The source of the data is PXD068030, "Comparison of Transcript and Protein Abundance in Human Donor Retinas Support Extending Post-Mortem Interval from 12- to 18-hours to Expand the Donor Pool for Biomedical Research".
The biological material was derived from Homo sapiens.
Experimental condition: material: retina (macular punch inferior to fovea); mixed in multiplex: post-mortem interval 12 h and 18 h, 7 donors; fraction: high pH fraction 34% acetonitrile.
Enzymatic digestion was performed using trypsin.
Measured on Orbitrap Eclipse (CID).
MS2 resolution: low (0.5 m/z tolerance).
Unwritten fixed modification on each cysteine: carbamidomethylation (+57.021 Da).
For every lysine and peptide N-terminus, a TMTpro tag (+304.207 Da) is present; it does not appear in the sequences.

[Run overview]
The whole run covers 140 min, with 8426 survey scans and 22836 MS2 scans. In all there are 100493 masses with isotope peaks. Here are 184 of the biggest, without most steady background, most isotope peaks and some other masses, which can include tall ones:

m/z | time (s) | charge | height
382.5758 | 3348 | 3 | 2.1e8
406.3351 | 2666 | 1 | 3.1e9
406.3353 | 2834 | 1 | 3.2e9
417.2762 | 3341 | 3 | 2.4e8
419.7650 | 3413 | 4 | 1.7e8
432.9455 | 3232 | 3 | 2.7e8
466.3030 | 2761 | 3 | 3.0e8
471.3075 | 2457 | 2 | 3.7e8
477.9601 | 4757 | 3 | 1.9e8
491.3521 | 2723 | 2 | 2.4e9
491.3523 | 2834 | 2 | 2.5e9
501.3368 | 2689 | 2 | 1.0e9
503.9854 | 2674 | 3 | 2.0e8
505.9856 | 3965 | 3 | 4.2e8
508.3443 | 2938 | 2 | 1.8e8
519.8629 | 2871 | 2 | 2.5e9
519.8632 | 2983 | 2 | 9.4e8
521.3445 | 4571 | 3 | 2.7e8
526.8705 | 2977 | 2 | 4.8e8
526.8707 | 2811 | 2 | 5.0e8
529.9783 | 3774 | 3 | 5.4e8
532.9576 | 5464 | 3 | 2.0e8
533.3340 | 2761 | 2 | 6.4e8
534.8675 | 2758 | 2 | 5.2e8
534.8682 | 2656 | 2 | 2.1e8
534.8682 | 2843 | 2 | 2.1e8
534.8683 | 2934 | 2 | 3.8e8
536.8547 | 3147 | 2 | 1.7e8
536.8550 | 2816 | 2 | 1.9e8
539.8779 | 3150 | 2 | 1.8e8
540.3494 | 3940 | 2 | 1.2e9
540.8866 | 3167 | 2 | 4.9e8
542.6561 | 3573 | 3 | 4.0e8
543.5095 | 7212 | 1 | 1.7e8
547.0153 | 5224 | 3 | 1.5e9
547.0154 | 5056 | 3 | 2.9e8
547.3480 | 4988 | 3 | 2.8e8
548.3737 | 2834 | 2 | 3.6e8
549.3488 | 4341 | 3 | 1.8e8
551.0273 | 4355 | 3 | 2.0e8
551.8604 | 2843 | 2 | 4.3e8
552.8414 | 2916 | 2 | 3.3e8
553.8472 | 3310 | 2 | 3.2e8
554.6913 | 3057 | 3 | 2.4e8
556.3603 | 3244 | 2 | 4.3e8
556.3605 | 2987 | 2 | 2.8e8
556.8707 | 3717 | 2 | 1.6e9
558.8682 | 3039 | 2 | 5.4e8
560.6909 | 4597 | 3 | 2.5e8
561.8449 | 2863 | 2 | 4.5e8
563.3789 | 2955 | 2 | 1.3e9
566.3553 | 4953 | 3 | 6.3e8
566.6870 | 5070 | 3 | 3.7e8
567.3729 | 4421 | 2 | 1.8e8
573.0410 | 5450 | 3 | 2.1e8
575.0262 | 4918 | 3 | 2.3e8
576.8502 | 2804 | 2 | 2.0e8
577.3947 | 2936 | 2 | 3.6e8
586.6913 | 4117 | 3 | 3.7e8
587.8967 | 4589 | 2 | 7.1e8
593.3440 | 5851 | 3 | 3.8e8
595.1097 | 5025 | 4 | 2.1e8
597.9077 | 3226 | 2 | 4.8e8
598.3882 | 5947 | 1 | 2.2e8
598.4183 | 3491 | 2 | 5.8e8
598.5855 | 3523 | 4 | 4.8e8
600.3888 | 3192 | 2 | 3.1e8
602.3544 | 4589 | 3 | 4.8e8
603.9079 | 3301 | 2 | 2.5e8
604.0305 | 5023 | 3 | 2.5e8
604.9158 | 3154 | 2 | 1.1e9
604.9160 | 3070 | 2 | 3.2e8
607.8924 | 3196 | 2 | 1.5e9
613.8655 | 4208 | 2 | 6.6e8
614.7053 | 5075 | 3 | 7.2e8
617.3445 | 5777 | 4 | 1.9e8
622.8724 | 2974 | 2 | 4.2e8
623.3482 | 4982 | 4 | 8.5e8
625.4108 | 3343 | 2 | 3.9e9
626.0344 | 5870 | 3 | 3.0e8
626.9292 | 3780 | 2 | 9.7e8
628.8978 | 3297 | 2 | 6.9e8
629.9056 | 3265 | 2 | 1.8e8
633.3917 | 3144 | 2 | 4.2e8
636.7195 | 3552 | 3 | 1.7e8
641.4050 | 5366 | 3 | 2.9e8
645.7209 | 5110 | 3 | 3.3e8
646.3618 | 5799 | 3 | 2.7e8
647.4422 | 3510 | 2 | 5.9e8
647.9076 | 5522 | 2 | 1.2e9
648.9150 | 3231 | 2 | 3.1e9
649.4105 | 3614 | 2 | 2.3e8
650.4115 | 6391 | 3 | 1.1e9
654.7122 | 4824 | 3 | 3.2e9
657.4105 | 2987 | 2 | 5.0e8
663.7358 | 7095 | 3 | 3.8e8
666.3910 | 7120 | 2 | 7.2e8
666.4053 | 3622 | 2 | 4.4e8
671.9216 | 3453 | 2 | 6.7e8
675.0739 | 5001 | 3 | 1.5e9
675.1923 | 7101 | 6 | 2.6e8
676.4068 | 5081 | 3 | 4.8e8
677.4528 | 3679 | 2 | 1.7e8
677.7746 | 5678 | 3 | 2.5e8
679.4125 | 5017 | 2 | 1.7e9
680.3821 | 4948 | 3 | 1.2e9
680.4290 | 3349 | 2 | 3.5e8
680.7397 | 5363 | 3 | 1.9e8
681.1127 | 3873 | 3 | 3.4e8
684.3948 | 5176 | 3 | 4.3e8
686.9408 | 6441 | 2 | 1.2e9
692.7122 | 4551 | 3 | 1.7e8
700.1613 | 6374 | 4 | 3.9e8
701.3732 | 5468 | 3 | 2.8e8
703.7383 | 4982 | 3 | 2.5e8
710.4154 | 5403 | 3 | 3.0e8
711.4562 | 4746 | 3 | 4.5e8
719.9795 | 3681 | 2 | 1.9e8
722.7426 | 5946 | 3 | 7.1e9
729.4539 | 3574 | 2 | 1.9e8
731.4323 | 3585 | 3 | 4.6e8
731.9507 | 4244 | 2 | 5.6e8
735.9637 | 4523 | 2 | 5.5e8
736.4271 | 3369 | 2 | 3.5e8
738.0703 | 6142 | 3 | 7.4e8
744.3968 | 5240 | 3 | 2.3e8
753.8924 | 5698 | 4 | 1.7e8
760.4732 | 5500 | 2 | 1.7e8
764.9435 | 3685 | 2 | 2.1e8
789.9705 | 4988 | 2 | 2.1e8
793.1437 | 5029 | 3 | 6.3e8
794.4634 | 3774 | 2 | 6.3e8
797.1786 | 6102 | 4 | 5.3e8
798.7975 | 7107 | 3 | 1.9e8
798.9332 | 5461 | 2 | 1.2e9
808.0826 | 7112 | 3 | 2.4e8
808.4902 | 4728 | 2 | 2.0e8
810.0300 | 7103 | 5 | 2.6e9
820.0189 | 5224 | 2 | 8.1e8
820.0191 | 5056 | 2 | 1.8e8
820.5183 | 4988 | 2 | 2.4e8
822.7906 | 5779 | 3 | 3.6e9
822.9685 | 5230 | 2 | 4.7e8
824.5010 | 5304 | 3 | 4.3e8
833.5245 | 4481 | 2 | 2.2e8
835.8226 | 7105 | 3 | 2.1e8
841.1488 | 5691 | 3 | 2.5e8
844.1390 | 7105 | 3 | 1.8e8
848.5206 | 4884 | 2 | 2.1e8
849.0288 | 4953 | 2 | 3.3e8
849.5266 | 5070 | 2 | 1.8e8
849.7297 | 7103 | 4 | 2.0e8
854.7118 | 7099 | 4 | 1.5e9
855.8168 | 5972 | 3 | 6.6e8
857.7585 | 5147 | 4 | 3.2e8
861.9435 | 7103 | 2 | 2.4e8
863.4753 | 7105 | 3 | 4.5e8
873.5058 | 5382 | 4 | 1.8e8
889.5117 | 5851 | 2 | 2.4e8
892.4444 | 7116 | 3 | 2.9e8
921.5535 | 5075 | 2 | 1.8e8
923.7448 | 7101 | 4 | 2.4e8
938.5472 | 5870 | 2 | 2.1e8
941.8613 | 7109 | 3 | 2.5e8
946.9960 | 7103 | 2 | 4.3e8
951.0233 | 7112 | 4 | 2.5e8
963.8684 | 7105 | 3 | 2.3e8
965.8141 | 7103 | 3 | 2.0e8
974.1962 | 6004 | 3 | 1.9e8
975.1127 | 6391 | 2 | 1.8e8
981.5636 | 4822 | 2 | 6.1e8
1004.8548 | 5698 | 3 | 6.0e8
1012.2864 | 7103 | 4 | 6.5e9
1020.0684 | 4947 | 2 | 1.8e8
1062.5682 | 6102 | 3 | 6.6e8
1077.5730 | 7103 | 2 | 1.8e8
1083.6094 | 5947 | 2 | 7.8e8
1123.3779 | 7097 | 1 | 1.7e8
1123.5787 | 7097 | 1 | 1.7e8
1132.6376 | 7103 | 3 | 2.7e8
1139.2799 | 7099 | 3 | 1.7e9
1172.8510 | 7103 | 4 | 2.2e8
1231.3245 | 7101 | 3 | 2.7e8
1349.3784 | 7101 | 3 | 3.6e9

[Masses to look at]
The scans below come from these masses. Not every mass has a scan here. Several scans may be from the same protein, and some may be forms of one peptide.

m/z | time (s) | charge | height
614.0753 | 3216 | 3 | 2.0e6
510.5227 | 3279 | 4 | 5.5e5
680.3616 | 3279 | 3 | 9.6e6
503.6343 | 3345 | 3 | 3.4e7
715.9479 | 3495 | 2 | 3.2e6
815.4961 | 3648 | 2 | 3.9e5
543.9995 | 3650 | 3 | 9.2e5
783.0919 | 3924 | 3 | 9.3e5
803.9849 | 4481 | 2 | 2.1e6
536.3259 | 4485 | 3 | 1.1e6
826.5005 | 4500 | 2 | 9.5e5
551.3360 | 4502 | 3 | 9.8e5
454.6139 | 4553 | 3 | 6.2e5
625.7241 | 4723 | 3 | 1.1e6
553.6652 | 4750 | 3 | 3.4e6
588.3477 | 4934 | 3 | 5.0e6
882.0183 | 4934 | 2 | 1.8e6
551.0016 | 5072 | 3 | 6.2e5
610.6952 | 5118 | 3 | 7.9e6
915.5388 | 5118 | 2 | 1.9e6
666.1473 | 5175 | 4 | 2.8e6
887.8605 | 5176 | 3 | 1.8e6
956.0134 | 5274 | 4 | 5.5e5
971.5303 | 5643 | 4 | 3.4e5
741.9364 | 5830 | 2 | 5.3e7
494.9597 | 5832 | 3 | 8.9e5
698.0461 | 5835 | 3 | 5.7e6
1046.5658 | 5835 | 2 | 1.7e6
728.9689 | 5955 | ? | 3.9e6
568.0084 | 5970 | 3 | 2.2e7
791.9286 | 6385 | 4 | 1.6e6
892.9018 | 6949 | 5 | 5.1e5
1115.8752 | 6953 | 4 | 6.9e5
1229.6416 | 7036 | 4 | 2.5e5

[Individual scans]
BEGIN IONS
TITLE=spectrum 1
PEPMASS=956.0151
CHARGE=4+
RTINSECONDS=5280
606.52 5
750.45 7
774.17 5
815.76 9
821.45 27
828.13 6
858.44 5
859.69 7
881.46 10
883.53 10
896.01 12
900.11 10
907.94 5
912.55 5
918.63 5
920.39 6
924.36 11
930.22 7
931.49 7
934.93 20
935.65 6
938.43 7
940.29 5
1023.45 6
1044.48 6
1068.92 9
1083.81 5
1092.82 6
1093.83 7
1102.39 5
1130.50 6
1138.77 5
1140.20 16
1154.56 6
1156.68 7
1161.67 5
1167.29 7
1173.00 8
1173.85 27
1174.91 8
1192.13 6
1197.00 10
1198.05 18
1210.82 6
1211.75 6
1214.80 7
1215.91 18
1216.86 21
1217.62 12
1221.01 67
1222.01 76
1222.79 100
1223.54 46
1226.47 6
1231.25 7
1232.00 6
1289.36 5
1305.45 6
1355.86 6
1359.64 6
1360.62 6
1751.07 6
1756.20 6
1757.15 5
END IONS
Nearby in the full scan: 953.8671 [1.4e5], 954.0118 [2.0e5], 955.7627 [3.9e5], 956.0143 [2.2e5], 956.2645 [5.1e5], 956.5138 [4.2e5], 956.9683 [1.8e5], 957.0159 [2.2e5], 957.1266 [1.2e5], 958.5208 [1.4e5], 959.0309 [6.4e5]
Proposed sequence: VTNMMFSEDLFNKNSLEYKALEQR via the M+1 peak
Match confidence: 0.98
Alternatives: none
From: Interphotoreceptor matrix proteoglycan 2 (IMPG2, Q9BZV3)
Matched peaks: y15^3+ (821.45) | b5 (881.46) | b19^3+ (1068.92) | y15^2+ (1231.25) | b4 (750.45) | y11^2+ (828.13) | b9 (1359.64) | b17^2+ (1305.45) | y7 (1211.75) | b9 13C (1360.62) | y7^2+ (606.52) | b12-H2O^2+ (858.44) | b13^2+ (1083.81)

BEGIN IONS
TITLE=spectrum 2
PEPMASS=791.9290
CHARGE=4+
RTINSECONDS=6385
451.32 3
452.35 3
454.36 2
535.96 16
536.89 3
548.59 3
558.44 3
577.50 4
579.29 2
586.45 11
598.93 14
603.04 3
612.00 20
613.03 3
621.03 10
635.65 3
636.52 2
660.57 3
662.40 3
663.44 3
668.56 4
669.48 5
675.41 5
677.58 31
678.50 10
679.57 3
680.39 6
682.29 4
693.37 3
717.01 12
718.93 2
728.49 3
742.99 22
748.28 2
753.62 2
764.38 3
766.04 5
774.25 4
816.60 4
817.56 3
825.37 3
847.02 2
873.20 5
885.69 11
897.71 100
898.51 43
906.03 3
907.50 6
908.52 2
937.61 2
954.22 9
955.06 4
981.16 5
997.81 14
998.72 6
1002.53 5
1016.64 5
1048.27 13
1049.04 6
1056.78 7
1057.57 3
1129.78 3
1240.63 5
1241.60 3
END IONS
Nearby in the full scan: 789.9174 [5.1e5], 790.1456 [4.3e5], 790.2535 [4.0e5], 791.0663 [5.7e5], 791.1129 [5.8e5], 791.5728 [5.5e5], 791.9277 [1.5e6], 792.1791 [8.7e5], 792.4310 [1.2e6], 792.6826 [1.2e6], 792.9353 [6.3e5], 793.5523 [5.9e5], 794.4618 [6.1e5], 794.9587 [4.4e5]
Proposed sequence: FEVLNYTSIPIFLPEVTIGAHQTDR
Match confidence: 0.90
Alternatives: none
From: NADH dehydrogenase [ubiquinone] 1 alpha subcomplex subunit 10, mitochondrial (NDUFA10, O95299)
Matched peaks: y16^2+ or y8 (897.71) | b6^2+ (535.96) | y16^3+ (598.93) | y18^2+ (997.81) | y19^2+ (1048.27) | b7^2+ (586.45) | y17^2+ (954.22) | b3 (680.39) | b5 (907.50) | y20^2+ (1129.78) | b5 13C (908.52) | y13^2+ (718.93)

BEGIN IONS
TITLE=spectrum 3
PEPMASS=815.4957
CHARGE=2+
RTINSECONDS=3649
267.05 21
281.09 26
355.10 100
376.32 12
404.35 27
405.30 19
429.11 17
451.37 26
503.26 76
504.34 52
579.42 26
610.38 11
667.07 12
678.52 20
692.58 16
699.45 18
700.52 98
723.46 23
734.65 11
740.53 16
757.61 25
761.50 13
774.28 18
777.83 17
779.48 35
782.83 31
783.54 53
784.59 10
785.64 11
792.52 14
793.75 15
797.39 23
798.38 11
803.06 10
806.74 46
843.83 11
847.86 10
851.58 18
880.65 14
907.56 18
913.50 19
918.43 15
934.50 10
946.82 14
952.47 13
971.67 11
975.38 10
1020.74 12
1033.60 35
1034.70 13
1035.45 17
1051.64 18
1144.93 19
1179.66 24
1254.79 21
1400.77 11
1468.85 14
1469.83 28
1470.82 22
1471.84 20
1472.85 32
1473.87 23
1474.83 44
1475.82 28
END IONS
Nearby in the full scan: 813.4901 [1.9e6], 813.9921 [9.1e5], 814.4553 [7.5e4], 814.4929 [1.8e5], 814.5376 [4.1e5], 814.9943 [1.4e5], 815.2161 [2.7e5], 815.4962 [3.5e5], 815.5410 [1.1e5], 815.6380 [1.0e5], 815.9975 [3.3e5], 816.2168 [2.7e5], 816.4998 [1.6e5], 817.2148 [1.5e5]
Proposed sequence: ASFLQTVQK
Match confidence: 0.99
Alternatives: none
From: Evolutionarily conserved signaling intermediate in Toll pathway, mitochondrial (ECSIT, Q9BQ95)
Matched peaks: prec-H2O^2+ (806.74) | b7-H2O (1033.60) | y4 (779.48) | y2 (579.42) | y1 (451.37) | b8 (1179.66) | b4 (723.46) | y8 (1254.79) | y3 (678.52) | y5 (907.56) | b7 (1051.64) | b5 (851.58) | b7-H2O 13C (1034.70) | b6 (952.47) | y4-H2O (761.50) | y6 (1020.74) | b1 (376.32) | b3 (610.38) | b6-H2O (934.50)

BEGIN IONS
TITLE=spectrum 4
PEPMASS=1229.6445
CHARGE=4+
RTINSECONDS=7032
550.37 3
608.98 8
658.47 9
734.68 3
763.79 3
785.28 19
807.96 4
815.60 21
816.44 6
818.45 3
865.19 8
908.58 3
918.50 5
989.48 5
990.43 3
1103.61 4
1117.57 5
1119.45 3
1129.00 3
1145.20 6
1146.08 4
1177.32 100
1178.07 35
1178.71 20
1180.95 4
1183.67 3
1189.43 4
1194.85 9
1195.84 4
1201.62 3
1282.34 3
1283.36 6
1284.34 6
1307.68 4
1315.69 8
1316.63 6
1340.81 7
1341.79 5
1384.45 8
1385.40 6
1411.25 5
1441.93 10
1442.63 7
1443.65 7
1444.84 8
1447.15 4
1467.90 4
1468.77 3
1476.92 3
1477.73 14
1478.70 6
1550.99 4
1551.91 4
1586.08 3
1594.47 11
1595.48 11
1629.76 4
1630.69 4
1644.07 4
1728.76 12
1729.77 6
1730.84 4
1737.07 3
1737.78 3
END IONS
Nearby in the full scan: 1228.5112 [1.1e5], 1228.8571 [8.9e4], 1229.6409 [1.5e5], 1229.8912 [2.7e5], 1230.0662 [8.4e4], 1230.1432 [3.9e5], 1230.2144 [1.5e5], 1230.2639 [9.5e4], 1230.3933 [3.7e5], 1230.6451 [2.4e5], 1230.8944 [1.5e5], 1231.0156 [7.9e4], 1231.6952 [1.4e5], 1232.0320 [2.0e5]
Proposed sequence: GSTPEAAAQVVQWVSFADSDIVPPASTWVFPTLGIM(ox)HHNK
Match confidence: 0.90
Alternatives: none
From: Elongation factor 1-gamma (EEF1G, P26641)
Matched peaks: y18^2+ (1177.32) | b13^2+ (815.60) | y24^2+ (1477.73) | b14 (1728.76) | y26^2+ (1594.47) | y23^2+ (1441.93) | b11^2+ (658.47) | b10^2+ (608.98) | b14^2+ (865.19) | b11 (1315.69) | y21^2+ (1340.81) | b14 13C (1729.77) | y20^2+ (1283.36) | b11 13C (1316.63) | b8 (989.48) | b9 (1117.57) | b7 (918.50) | y10 (1467.90) | y25^2+ (1550.99) | b13 (1629.76) | b13 13C (1630.69) | y11^2+ (807.96) | b8 13C (990.43) | y28^2+ (1737.07) | y10 13C (1468.77)

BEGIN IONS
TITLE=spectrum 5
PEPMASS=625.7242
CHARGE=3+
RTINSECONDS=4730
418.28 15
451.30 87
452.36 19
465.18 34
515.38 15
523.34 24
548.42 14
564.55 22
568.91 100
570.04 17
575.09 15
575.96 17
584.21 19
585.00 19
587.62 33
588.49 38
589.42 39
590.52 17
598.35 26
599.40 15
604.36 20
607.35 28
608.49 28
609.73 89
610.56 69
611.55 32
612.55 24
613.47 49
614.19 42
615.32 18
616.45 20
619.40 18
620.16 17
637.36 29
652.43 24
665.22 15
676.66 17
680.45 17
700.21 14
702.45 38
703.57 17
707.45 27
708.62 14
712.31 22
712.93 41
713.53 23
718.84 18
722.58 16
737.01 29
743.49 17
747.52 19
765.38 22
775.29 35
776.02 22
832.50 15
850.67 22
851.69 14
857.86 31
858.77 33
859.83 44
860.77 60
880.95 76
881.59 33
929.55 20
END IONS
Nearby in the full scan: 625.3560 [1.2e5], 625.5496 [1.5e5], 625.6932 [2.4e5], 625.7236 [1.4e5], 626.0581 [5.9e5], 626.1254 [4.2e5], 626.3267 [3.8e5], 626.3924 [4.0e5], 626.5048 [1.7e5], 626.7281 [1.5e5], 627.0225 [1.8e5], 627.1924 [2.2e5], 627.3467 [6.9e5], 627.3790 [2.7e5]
Proposed sequence: LISELSLLNHK
Match confidence: 0.99
Alternatives: none
From: Phosphatidylinositol 4-kinase beta (PI4KB, Q9UBF8)
Matched peaks: y1 (451.30) | b5 (860.77) | b10^2+ (712.93) | y3 (702.45) | y2 (588.49) | y5^2+ (465.18) | b8^2+ (587.62) | b4 (747.52) | y1 13C (452.36) | y3 13C (703.57) | b1 (418.28)

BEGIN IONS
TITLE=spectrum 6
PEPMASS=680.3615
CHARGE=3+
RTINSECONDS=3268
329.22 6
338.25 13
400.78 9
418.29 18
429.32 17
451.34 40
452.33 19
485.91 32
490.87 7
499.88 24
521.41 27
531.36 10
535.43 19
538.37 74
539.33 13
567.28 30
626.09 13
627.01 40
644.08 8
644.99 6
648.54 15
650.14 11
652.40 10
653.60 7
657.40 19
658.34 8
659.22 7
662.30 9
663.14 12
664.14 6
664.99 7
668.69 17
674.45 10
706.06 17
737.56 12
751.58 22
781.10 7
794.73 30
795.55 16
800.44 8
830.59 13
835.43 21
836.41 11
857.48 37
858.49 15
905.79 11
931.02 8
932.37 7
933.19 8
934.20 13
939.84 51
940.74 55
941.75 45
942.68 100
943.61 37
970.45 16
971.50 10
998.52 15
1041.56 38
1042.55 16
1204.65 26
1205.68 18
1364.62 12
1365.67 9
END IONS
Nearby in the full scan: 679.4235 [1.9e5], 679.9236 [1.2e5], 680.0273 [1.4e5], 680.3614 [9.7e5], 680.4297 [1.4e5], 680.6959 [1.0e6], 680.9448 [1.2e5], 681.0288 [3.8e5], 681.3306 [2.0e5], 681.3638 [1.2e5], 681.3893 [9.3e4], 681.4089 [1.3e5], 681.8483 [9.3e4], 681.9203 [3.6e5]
Proposed sequence: FYNAGLAYCHSK
Match confidence: 0.99
Alternatives: none
From: Retinol dehydrogenase 11 (RDH11, Q8TC12)
Matched peaks: y2 (538.37) | y1 (451.34) | b7 (1041.56) | b5 (857.48) | b6^2+ (485.91) | y11^2+ or b11^2+ (794.73) | b7^2+ or y2-NH3 (521.41) | b8 (1204.65) | y5^2+ (499.88) | b10^2+ (751.58) | y4 (835.43) | y3-H2O (657.40) | y6^2+ (535.43) | y4^2+ (418.29) | b8 13C (1205.68) | b6 (970.45) | b7 13C (1042.55) | y5 (998.52) | b5 13C (858.49) | y2 13C (539.33) | y3^2+ (338.25) | b9 (1364.62) | y4 13C (836.41) | b6 13C (971.50) | b9 13C (1365.67) | b4^2+ (400.78) | b4 (800.44) | y3-H2O 13C (658.34)

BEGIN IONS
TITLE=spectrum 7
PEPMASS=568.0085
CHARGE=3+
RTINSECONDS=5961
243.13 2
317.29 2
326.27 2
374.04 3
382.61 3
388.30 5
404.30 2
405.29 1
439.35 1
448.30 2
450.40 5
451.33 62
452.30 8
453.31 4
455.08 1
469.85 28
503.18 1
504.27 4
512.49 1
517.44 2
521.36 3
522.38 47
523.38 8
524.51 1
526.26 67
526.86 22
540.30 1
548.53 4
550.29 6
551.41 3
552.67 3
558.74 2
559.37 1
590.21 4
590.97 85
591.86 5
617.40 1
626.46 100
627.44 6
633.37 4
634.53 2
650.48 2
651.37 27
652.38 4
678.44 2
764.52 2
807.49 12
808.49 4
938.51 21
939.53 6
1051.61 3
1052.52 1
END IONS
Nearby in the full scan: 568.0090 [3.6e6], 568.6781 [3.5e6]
Proposed sequence: LFLEMLEAK
Match confidence: 0.99
Alternatives: none
From: Steroid hormone receptor ERR2 (ESRRB, O95718) (or a close relative)
Matched peaks: b8^2+ (626.46) | b7^2+ (590.97) | b6^2+ (526.26) | y1 (451.33) | y2 (522.38) | b5^2+ (469.85) | y3 (651.37) | b5 (938.51) | b4 (807.49) | y1 13C (452.30) | y2 13C (523.38) | b5 13C (939.53) | y3 13C (652.38) | y3-H2O (633.37) | b4 13C (808.49) | b6 (1051.61) | y5^2+ (448.30) | y3^2+ (326.27) | y3-H2O 13C (634.53) | b3 (678.44) | y4 (764.52) | b6 13C (1052.52)

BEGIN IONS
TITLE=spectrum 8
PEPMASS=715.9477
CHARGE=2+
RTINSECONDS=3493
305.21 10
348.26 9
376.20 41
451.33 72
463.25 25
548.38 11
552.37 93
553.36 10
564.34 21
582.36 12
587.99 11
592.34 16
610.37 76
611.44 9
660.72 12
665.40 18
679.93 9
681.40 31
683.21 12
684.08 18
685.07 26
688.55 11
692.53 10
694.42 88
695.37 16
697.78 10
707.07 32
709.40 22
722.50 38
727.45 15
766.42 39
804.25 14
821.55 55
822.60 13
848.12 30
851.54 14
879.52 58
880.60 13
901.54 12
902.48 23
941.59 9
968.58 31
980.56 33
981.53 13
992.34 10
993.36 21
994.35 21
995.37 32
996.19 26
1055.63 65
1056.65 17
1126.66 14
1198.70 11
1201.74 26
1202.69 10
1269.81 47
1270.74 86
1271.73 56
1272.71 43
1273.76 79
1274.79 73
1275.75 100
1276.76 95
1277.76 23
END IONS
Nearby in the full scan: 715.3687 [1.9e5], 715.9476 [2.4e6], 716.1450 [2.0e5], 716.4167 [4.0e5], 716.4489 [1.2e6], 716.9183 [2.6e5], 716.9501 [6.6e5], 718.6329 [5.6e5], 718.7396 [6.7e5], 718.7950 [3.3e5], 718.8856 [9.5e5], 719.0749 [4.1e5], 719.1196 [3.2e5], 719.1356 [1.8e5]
Proposed sequence: ASFGIVTK
Match confidence: 0.50
Alternatives: ASFGVITK, 0.10
Two adjacent residues could be the other way round.
From: Pejvakin (PJVK, Q0ZLH3), if the peptide is right
Matched peaks under the best match: y2 (552.37) | b3 (610.37) | y1 (451.33) | y7 (1055.63) | b6 (879.52) | y5 (821.55) | b1 (376.20) | b7 (980.56) | prec-H2O^2+ (707.07) | y6 (968.58) | b2 (463.25) | y7 13C (1056.65) | b3-H2O (592.34) | a6 (851.54) | b6 13C (880.60) | y5 13C (822.60) | b7 13C (981.53) | a3 (582.36) | y2 13C (553.36) | b3 13C (611.44) | a1 (348.26)

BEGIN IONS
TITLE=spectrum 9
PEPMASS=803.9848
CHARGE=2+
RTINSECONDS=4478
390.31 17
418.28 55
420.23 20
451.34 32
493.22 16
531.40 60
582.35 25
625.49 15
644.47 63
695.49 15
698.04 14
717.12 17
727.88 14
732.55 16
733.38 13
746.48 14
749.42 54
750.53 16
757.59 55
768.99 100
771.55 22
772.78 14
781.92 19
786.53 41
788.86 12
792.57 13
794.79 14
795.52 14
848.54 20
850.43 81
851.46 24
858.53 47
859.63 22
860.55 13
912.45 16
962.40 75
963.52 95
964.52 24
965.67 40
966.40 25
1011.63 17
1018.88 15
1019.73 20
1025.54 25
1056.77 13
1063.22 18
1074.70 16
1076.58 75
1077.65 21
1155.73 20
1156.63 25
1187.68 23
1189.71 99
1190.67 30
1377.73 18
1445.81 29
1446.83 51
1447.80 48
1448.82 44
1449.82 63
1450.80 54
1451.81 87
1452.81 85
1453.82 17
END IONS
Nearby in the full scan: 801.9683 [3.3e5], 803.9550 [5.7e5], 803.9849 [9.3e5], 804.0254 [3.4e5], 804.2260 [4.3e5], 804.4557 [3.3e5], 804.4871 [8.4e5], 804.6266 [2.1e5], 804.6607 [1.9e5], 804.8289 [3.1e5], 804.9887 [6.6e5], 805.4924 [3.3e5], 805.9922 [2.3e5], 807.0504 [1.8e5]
Proposed sequence: LLILGGANVNYR
Match confidence: 0.99
Alternatives: none
From: Protein TANC1 (TANC1, Q9C0D5)
Matched peaks: y11 (1189.71) | y9 (963.52) | y8 (850.43) | y10 (1076.58) | b3 (644.47) | b2 (531.40) | b1 (418.28) | b4 (757.59) | y11 13C (1190.67) | y9 13C (964.52) | y8 13C (851.46) | y10 13C (1077.65) | b9 (1155.73) | a1 (390.31) | b8 (1056.77)

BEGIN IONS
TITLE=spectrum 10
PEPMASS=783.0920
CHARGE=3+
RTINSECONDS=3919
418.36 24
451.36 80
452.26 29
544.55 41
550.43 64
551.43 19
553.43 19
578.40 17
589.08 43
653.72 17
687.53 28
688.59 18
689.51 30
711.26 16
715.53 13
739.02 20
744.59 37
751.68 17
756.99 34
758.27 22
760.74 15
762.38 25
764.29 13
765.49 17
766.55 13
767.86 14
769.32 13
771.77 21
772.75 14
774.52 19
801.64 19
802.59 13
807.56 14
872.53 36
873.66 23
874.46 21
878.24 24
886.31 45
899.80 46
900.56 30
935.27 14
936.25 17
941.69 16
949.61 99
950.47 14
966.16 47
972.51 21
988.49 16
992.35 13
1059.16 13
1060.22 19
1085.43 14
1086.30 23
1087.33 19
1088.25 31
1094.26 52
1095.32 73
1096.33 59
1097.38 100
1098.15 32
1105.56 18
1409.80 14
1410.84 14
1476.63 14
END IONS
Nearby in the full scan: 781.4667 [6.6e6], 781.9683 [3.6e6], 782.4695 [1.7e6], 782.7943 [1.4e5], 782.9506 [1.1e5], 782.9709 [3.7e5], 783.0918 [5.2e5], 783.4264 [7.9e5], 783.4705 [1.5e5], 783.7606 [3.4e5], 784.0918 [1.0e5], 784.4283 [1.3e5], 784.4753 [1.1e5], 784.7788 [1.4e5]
Proposed sequence: ICPDESVAEAVANHVK
Match confidence: 0.99
Alternatives: none
From: Interphotoreceptor matrix proteoglycan 2 (IMPG2, Q9BZV3)
Matched peaks: y1 (451.36) | y2 (550.43) | b14^2+ (899.80) | b8^2+ (589.08) | y5 (872.53) | y1 13C (452.26) | y3 (687.53) | b1 (418.36) | y5 13C (873.66) | y4 (801.64) | y2 13C (551.43) | b7 (1105.56) | b2 (578.40) | b6-H2O (988.49) | y11-H2O (1410.84)

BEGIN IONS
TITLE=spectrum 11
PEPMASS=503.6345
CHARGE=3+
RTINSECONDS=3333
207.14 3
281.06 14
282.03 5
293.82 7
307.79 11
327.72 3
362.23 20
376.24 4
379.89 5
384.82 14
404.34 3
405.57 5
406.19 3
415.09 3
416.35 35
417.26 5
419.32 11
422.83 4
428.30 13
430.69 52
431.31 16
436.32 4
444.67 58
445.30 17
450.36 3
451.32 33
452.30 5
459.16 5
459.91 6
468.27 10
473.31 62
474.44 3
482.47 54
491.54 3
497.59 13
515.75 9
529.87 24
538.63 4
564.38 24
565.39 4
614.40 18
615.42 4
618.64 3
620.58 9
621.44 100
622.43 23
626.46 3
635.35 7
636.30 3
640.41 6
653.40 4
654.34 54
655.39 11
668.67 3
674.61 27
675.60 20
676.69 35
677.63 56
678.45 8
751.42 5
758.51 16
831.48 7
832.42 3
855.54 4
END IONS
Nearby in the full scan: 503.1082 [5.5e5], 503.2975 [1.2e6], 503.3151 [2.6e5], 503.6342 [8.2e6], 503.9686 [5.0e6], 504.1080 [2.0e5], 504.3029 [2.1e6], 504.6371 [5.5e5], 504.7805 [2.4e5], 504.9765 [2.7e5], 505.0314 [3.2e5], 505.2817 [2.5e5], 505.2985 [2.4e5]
Proposed sequence: YWPHGLK
Match confidence: 0.99
Alternatives: none
From: Medium-wave-sensitive opsin 2 (OPN1MW2, P0DN77) (or a close relative)
Matched peaks: y3 (621.44) | b5^2+ (473.31) | b4^2+ (444.67) | b2 (654.34) | y1 (451.32) | y2 (564.38) | b6^2+ (529.87) | y3 13C (622.43) | y4 (758.51) | y5^2+ (428.30) | prec-H2O^3+ (497.59) | b2 13C (655.39) | b1 (468.27) | b3 (751.42) | y4^2+ (379.89) | y1 13C (452.30) | y2 13C (565.39) | y5 (855.54)

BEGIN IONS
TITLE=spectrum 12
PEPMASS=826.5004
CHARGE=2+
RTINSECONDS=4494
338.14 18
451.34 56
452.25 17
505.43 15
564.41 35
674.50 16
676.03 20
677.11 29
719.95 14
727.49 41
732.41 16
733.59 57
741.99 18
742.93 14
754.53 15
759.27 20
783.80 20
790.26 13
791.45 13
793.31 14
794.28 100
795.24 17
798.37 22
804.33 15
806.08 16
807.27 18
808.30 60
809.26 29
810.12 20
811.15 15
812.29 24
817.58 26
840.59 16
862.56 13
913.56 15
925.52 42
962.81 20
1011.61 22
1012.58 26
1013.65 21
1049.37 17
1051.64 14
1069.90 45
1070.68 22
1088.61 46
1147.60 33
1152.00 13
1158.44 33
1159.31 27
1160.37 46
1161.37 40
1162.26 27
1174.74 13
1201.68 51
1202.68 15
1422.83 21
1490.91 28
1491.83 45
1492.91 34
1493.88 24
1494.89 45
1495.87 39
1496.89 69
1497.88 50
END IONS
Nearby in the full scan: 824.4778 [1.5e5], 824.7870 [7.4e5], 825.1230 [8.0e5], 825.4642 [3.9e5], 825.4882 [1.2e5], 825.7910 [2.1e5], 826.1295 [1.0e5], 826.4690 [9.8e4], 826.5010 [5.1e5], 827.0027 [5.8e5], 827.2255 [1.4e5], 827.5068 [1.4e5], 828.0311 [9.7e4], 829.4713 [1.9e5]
Proposed sequence: SLGSYLYLK
Match confidence: 0.98
Alternatives: none
From: Protein TANC1 (TANC1, Q9C0D5)
Matched peaks: y1 (451.34) | b8 (1201.68) | b7 (1088.61) | b6 (925.52) | y3 (727.49) | y2 (564.41) | y7 (1147.60) | prec-H2O^2+ (817.58) | y1 13C (452.25) | y4 (840.59) | b2 (505.43) | b8 13C (1202.68)

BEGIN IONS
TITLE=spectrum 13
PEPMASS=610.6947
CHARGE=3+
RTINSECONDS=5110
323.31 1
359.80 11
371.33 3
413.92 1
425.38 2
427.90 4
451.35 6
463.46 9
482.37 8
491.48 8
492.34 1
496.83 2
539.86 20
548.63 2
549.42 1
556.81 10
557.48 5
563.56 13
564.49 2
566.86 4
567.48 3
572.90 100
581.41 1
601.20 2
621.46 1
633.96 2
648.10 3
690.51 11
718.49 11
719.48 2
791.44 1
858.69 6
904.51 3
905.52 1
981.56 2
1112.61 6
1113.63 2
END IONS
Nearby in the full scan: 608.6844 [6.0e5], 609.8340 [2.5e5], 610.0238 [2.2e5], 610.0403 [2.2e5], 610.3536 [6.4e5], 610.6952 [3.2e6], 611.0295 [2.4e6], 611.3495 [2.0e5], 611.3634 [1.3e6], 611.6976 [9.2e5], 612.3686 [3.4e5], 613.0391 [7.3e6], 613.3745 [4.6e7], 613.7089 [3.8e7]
Proposed sequence: ETLFSVMPGLK
Match confidence: 0.90
Alternatives: none
From: Inter-alpha-trypsin inhibitor heavy chain H4 (ITIH4, Q14624)
Matched peaks: y4 (718.49) | y4^2+ (359.80) | b10^2+ (690.51) | b7^2+ (556.81) | b6^2+ (491.48) | b6-H2O^2+ (482.37) | y1 (451.35) | b7 (1112.61) | y4 13C (719.48) | y5^2+ (425.38) | b6 (981.56) | b7 13C (1113.63) | y3 (621.46)

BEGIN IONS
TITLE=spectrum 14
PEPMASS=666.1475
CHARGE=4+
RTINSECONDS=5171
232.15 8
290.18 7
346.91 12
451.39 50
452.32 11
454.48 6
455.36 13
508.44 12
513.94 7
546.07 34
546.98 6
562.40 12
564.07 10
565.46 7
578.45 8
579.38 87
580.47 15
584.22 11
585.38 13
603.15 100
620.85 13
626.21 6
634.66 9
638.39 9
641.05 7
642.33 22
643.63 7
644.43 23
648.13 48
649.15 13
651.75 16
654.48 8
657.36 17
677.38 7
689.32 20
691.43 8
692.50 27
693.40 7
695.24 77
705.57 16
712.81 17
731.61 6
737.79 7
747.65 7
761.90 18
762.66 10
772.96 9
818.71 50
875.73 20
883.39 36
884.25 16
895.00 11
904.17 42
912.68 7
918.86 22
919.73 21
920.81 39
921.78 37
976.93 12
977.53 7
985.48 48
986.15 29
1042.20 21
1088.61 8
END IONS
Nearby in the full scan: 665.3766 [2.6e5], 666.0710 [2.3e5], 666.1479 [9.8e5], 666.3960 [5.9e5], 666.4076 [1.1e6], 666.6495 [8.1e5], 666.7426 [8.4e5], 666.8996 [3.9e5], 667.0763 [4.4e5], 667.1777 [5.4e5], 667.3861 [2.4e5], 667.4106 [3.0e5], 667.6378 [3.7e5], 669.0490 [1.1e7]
Proposed sequence: TKEEALELINGYIQK
Match confidence: 0.99
Alternatives: none
From: Peptidyl-prolyl cis-trans isomerase NIMA-interacting 1 (PIN1, Q13526)
Matched peaks: y2 (579.38) | b9^2+ (818.71) | y1 (451.39) | b12^2+ (985.48) | b11^2+ (904.17) | y3 (692.50) | b13^2+ (1042.20) | b10^2+ (875.73) | b8^2+ (761.90) | b7^2+ (705.57) | y2 13C (580.47) | y3^2+ (346.91) | y2-NH3 (562.40) | y1 13C (452.32) | y9^2+ (691.43) | y3 13C (693.40) | y6^2+ (513.94) | b6^2+ (641.05) | y2^2+ (290.18)

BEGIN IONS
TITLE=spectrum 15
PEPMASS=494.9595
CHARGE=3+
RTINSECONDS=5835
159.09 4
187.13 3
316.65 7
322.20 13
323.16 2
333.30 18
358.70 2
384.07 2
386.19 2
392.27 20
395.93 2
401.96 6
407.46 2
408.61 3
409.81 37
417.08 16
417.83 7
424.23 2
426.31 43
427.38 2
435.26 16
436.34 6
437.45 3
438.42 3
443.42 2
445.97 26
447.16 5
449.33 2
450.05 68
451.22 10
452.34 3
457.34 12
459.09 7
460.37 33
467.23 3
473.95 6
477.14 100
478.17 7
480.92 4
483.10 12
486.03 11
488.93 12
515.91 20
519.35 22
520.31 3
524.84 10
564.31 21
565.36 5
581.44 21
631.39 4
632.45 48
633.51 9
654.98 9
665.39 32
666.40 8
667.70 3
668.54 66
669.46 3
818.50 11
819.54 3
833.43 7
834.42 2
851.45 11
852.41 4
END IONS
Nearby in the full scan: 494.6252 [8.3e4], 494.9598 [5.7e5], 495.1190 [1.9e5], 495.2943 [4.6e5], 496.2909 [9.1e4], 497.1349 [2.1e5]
Proposed sequence: TLLWTELFR
Match confidence: 0.99
Alternatives: none
From: NADH dehydrogenase [ubiquinone] iron-sulfur protein 8, mitochondrial (NDUFS8, O00217)
Matched peaks: b3 (632.45) | y6^2+ (426.31) | b4^2+ (409.81) | b5^2+ (460.37) | y5 (665.39) | b2 (519.35) | y4 (564.31) | b7^2+ (581.44) | b6-H2O^2+ (515.91) | y5^2+ (333.30) | y3 (435.26) | y2 (322.20) | y7^2+ (483.10) | prec-H2O^3+ (488.93) | b4 (818.50) | y6 (851.45) | b6^2+ (524.84) | b8^2+ (654.98) | b3 13C (633.51) | y5 13C (666.40) | y6-H2O (833.43) | y3 13C (436.34) | y4 13C (565.36) | immonium W (159.09) | y6 13C (852.41) | b4 13C (819.54) | b2 13C (520.31)

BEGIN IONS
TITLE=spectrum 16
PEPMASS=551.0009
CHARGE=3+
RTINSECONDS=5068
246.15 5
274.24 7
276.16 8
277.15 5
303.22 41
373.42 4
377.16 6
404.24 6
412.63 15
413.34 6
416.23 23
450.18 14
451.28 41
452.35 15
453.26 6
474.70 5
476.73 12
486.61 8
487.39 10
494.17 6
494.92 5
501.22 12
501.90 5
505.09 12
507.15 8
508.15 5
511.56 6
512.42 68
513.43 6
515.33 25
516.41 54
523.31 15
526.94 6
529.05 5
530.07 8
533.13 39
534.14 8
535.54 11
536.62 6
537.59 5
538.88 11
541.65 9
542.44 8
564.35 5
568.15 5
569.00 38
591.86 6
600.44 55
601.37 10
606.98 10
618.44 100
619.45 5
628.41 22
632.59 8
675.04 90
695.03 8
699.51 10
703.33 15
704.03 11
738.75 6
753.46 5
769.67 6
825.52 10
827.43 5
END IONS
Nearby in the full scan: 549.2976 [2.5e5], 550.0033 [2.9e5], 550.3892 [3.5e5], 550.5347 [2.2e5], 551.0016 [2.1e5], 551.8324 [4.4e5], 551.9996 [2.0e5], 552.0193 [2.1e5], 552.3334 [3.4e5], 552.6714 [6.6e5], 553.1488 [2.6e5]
Proposed sequence: YTALAQALVLGAR
Match confidence: 0.99
Alternatives: none
From: Protein phosphatase 1J (PPM1J, Q5JR12)
Matched peaks: b9^2+ (618.44) | b10^2+ (675.04) | b7^2+ (512.42) | y3 (303.22) | b8^2+ (569.00) | y5 (515.33) | y4 (416.23) | y6 (628.41) | b11^2+ (703.33) | y9^2+ (450.18) | b6^2+ (476.73) | y7 (699.51) | b4 (753.46) | y8 (827.43) | y2 (246.15)

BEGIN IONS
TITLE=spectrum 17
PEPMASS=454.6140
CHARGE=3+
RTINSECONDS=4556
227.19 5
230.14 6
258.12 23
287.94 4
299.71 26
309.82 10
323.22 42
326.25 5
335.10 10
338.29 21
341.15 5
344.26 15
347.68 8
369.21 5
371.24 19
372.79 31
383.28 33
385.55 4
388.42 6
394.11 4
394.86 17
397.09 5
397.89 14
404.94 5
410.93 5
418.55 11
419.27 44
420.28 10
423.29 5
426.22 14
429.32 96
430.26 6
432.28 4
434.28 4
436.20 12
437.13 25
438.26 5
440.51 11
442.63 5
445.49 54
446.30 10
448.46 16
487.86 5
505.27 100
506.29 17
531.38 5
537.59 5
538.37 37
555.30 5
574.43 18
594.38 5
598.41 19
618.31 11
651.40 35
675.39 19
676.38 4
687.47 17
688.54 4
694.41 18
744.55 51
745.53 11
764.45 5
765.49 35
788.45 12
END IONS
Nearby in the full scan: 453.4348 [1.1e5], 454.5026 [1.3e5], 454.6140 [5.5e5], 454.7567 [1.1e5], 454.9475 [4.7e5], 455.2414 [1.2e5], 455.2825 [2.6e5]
Proposed sequence: VLGLGLGCLR
Match confidence: 0.99
Alternatives: none
From: Tudor-interacting repair regulator protein (NUDT16L1, Q9BRJ7)
Matched peaks: y4 (505.27) | b6^2+ (429.32) | b5 (744.55) | b5^2+ (372.79) | y6^2+ (338.29) | y6 (675.39) | b3 (574.43) | y4 13C (506.29) | y7^2+ (394.86) | b4 (687.47) | y7 (788.45) | y5 (618.31) | b5 13C (745.53) | y5^2+ (309.82) | b9^2+ (594.38) | y8^2+ (423.29) | b4 13C (688.54) | y6 13C (676.38)

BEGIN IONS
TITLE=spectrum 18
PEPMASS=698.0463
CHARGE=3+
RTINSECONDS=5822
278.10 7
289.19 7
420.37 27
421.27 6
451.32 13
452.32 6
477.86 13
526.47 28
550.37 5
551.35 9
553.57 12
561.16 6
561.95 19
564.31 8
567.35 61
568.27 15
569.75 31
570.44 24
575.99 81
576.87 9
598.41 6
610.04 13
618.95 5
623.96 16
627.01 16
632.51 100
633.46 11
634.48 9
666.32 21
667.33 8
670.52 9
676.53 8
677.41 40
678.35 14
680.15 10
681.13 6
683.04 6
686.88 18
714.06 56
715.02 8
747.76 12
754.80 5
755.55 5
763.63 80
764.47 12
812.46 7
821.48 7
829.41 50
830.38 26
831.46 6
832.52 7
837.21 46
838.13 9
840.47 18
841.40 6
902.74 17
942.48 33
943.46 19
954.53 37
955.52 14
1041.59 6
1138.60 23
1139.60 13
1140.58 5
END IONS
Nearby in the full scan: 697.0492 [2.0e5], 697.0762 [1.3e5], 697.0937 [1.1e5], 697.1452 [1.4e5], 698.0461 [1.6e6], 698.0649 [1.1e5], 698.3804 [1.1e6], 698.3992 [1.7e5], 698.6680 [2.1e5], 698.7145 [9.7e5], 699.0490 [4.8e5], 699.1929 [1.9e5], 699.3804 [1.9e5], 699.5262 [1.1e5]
Proposed sequence: SATIYNPVIYVFMNR
Match confidence: 0.99
Alternatives: none
From: Medium-wave-sensitive opsin 2 (OPN1MW2, P0DN77) (or a close relative)
Matched peaks: b9^2+ (632.51) | b8^2+ (575.99) | b11^2+ (763.63) | y4 (567.35) | b10^2+ (714.06) | y6 (829.41) | b12^2+ (837.21) | b4 (677.41) | b6 (954.53) | y7 (942.48) | y9^2+ (569.75) | b7^2+ (526.47) | y6 13C (830.38) | y9 (1138.60) | y5 (666.32) | y7 13C (943.46) | b5 (840.47) | b13^2+ (902.74) | y10^2+ (627.01) | y4 13C (568.27) | b6 13C (955.52) | b4 13C (678.35) | b6^2+ (477.86) | y9 13C (1139.60) | y5 13C (667.33) | b3 (564.31) | y2 (289.19) | b5 13C (841.40) | y8 (1041.59)

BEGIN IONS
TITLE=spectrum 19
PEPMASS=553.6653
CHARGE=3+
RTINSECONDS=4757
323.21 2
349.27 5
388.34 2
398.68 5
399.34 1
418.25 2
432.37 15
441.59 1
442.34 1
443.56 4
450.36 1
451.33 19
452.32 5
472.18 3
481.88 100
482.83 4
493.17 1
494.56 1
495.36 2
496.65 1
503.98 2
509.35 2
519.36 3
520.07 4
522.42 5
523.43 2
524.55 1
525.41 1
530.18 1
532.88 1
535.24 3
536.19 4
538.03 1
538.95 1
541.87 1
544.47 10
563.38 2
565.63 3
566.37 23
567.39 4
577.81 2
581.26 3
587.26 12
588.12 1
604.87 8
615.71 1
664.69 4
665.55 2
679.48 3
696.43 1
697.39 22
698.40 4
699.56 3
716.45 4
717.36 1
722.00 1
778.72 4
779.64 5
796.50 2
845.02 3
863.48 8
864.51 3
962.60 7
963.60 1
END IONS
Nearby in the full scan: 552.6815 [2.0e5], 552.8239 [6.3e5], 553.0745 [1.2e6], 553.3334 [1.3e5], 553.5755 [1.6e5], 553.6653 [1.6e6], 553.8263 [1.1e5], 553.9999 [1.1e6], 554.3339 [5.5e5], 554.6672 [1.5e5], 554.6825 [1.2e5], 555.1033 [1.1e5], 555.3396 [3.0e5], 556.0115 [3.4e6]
Proposed sequence: IFMVLEGNK
Match confidence: 0.50
Alternatives: none
From: Isoform 2 of Maternal embryonic leucine zipper kinase (MELK, Q14680-2), if the peptide is right
Matched peaks: y6^2+ (481.88) | y1 (451.33) | b8^2+ (604.87) | y1 13C (452.32) | b6^2+ (519.36)

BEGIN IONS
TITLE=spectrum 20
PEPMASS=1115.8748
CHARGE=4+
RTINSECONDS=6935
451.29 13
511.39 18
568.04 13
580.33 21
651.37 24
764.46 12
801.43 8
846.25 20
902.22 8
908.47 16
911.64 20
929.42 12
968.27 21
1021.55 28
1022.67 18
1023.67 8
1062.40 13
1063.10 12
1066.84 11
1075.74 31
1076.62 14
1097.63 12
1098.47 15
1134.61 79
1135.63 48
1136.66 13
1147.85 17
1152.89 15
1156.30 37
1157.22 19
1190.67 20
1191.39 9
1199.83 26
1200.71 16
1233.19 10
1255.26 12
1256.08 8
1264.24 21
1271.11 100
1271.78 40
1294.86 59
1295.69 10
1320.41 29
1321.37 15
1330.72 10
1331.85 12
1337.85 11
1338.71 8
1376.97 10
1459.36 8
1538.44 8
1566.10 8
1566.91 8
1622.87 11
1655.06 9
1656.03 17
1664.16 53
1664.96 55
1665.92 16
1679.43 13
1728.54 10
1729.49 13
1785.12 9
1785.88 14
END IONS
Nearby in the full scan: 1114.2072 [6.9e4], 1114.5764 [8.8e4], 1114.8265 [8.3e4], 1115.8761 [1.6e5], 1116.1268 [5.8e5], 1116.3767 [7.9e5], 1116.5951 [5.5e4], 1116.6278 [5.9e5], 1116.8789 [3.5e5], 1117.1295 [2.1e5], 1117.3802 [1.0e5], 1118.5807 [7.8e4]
Proposed sequence: ALGTGFGIIPVGGTYLIQSVPAELNMDHTVVLQLAEK
Match confidence: 0.90
Alternatives: none
From: Vacuolar-sorting protein SNF8 (SNF8, Q96H20)
Matched peaks: b9 (1134.61) | y28^2+ (1664.16) | b9 13C (1135.63) | y18^2+ (1156.30) | b19^2+ (1075.74) | y21^2+ (1320.41) | b8 (1021.55) | y19^2+ (1199.83) | y3 (651.37) | y2 (580.33) | b8 13C (1022.67) | b7 (908.47) | y1 (451.29) | y4 (764.46) | b19-H2O^2+ (1066.84) | b11 (1330.72) | b31^2+ (1728.54) | y22^2+ (1376.97) | y28-H2O^2+ (1655.06) | b32^2+ (1785.12) | y26^2+ (1566.10)

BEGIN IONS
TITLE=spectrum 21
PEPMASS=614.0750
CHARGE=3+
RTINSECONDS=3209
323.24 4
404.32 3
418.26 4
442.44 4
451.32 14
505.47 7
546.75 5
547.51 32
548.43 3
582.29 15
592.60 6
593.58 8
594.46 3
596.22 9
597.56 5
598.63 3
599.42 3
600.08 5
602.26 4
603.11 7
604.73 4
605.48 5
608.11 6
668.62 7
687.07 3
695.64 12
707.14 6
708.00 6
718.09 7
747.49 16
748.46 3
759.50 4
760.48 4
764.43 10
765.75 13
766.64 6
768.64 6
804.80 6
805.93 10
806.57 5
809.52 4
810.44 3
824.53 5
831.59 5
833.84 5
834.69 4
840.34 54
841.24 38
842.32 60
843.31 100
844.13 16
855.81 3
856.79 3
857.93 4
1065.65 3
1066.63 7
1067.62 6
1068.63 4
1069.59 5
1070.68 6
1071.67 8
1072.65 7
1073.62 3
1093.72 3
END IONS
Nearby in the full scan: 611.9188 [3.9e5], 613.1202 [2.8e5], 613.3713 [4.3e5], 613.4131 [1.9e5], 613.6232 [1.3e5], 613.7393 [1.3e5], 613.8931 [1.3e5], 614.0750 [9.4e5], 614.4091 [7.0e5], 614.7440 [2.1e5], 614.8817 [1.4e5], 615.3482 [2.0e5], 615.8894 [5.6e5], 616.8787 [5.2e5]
Proposed sequence: TVIEPLKK
Match confidence: 0.98
Alternatives: none
From: Bridging integrator 3 (BIN3, Q9NQY0)
Matched peaks: y4^2+ (547.51) | b4 (747.49) | y1 (451.32) | b7^2+ (695.64) | y6^2+ (668.62) | b2 (505.47) | y7^2+ (718.09) | b4 13C (748.46) | y4 (1093.72)

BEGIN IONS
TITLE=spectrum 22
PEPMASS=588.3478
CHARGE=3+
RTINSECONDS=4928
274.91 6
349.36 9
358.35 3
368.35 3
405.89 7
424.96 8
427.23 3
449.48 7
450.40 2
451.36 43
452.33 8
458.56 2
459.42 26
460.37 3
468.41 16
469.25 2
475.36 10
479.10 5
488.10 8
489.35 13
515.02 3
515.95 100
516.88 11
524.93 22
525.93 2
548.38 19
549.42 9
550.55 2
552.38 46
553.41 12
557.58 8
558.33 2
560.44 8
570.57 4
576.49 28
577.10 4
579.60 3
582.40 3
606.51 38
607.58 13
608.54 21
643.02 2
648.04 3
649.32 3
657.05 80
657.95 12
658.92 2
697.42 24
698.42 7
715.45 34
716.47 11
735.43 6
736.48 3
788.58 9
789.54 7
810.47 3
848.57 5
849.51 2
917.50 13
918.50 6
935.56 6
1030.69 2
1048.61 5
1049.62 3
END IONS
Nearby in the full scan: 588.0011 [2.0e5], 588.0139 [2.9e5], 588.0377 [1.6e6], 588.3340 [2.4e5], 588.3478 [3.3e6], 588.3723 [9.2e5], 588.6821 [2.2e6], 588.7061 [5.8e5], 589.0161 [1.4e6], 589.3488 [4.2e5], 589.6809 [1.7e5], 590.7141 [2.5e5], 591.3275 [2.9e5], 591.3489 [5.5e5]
Proposed sequence: VMEALSLYTK
Match confidence: 0.95
Alternatives: none
From: Signal transducing adapter molecule 1 (STAM, Q92783)
Matched peaks: b7-H2O^2+ (515.95) | b9^2+ (657.05) | y2 (552.38) | y1 (451.36) | b8^2+ (606.51) | y3 (715.45) | b6-H2O^2+ (459.42) | y3-H2O (697.42) | b7^2+ (524.93) | b6^2+ (468.41) | b6-H2O (917.50) | y2 13C (553.41) | y3 13C (716.47) | b5^2+ (424.96) | y1 13C (452.33) | b6-H2O 13C (918.50) | b6 (935.56) | b4 (735.43) | b5 (848.57) | b7 (1048.61) | y6^2+ (515.02) | y4-H2O (810.47) | b7 13C (1049.62) | b4 13C (736.48) | b5 13C (849.51) | y5^2+ (458.56)

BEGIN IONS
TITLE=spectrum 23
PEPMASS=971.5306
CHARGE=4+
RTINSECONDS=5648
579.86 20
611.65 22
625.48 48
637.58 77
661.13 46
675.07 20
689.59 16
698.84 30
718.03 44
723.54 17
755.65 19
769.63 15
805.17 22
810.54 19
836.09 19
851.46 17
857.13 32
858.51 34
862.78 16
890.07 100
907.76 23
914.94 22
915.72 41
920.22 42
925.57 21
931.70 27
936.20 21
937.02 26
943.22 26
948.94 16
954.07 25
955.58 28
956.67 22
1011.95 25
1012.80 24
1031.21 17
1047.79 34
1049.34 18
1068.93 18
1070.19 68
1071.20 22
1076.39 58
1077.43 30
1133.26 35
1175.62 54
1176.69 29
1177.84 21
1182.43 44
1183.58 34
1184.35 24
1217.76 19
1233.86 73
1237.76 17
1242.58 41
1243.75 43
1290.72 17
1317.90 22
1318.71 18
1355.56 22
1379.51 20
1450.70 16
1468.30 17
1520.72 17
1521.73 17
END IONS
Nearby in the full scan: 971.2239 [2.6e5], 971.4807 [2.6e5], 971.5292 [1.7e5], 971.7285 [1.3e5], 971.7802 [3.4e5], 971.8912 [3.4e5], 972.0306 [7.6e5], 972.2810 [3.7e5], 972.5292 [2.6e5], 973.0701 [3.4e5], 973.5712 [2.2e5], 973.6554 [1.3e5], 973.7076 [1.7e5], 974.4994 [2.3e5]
Proposed sequence: KLVNSVAGCADDALAGLVACNPNLQLLQGHR
Match confidence: 0.99
Alternatives: none
From: Triokinase/FMN cyclase (TKFC, Q3LXA3)
Matched peaks: b16^2+ (1076.39) | y10 (1175.62) | b6^2+ (625.48) | b7^2+ (661.13) | b18^2+ (1182.43) | b12^2+ (920.22) | b15^2+ (1047.79) | y10 13C (1176.69) | b13^2+ (955.58) | y29^3+ or b14^2+ (1011.95) | b10^2+ (805.17) | y25^2+ (1317.90) | y14^2+ (810.54) | b19^2+ (1217.76) | y6 (723.54) | y13 (1520.72) | y7 (851.46) | y13 13C (1521.73) | b11^2+ (862.78) | b8^2+ (689.59) | b9^2+ (769.63)

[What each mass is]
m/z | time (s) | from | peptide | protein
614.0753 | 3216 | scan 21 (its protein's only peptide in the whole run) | TVIEPLKK | BIN3 (rests on one peptide)
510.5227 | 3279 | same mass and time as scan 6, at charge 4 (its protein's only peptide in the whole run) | FYNAGLAYCHSK | RDH11 (rests on one peptide)
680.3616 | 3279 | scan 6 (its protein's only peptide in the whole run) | FYNAGLAYCHSK | RDH11 (rests on one peptide)
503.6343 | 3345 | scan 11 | YWPHGLK | OPN1MW2 (or a close relative)
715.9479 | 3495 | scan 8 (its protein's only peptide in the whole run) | ASFGIVTK (only a guess) | PJVK, if the peptide is right (rests on one peptide)
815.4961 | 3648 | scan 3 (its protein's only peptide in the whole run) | ASFLQTVQK | ECSIT (rests on one peptide)
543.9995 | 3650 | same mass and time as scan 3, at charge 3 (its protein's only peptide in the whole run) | ASFLQTVQK | ECSIT (rests on one peptide)
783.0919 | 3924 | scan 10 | ICPDESVAEAVANHVK | IMPG2
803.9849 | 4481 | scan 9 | LLILGGANVNYR | TANC1
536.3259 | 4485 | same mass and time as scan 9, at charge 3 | LLILGGANVNYR | TANC1
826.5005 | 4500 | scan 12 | SLGSYLYLK | TANC1
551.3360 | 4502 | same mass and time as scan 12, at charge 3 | SLGSYLYLK | TANC1
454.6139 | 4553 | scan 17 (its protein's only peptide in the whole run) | VLGLGLGCLR | NUDT16L1 (rests on one peptide)
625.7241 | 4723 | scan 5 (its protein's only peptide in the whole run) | LISELSLLNHK | PI4KB (rests on one peptide)
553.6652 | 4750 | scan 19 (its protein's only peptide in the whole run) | IFMVLEGNK (only a guess) | MELK, if the peptide is right (rests on one peptide)
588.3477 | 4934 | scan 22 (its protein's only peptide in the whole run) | VMEALSLYTK | STAM (rests on one peptide)
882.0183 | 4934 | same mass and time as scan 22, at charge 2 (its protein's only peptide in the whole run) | VMEALSLYTK | STAM (rests on one peptide)
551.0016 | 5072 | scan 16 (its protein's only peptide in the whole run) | YTALAQALVLGAR | PPM1J (rests on one peptide)
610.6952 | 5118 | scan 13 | ETLFSVMPGLK | ITIH4
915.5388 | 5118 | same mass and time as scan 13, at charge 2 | ETLFSVMPGLK | ITIH4
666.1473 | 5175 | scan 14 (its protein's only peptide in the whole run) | TKEEALELINGYIQK | PIN1 (rests on one peptide)
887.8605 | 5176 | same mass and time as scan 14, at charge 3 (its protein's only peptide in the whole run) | TKEEALELINGYIQK | PIN1 (rests on one peptide)
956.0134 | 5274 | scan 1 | VTNMMFSEDLFNKNSLEYKALEQR via the M+1 peak | IMPG2
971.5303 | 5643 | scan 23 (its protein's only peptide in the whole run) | KLVNSVAGCADDALAGLVACNPNLQLLQGHR | TKFC (rests on one peptide)
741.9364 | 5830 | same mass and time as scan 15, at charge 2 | TLLWTELFR | NDUFS8
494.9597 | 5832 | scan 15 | TLLWTELFR | NDUFS8
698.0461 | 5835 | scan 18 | SATIYNPVIYVFMNR | OPN1MW2 (or a close relative)
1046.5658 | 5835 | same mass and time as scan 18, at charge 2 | SATIYNPVIYVFMNR | OPN1MW2 (or a close relative)
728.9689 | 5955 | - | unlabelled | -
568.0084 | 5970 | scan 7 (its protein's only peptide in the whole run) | LFLEMLEAK | ESRRB (or a close relative) (rests on one peptide)
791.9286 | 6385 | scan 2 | FEVLNYTSIPIFLPEVTIGAHQTDR | NDUFA10
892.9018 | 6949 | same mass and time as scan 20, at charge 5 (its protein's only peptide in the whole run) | ALGTGFGIIPVGGTYLIQSVPAELNMDHTVVLQLAEK | SNF8 (rests on one peptide)
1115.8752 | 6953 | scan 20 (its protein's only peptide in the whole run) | ALGTGFGIIPVGGTYLIQSVPAELNMDHTVVLQLAEK | SNF8 (rests on one peptide)
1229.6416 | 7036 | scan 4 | GSTPEAAAQVVQWVSFADSDIVPPASTWVFPTLGIM(ox)HHNK | EEF1G

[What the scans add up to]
- Scans 1 and 10: 2 peptides of Interphotoreceptor matrix proteoglycan 2 (IMPG2, Q9BZV3). These scans cover residues 91-106 and 907-930 of its 1241 residues.
- Scans 9 and 12: 2 peptides of Protein TANC1 (TANC1, Q9C0D5). These scans cover residues 700-708 and 918-929 of its 1861 residues.
- Scans 11 and 18: 2 peptides of Medium-wave-sensitive opsin 2 (OPN1MW2, P0DN77). These scans cover residues 194-200 and 313-327 of its 364 residues. Each could also come from a close relative.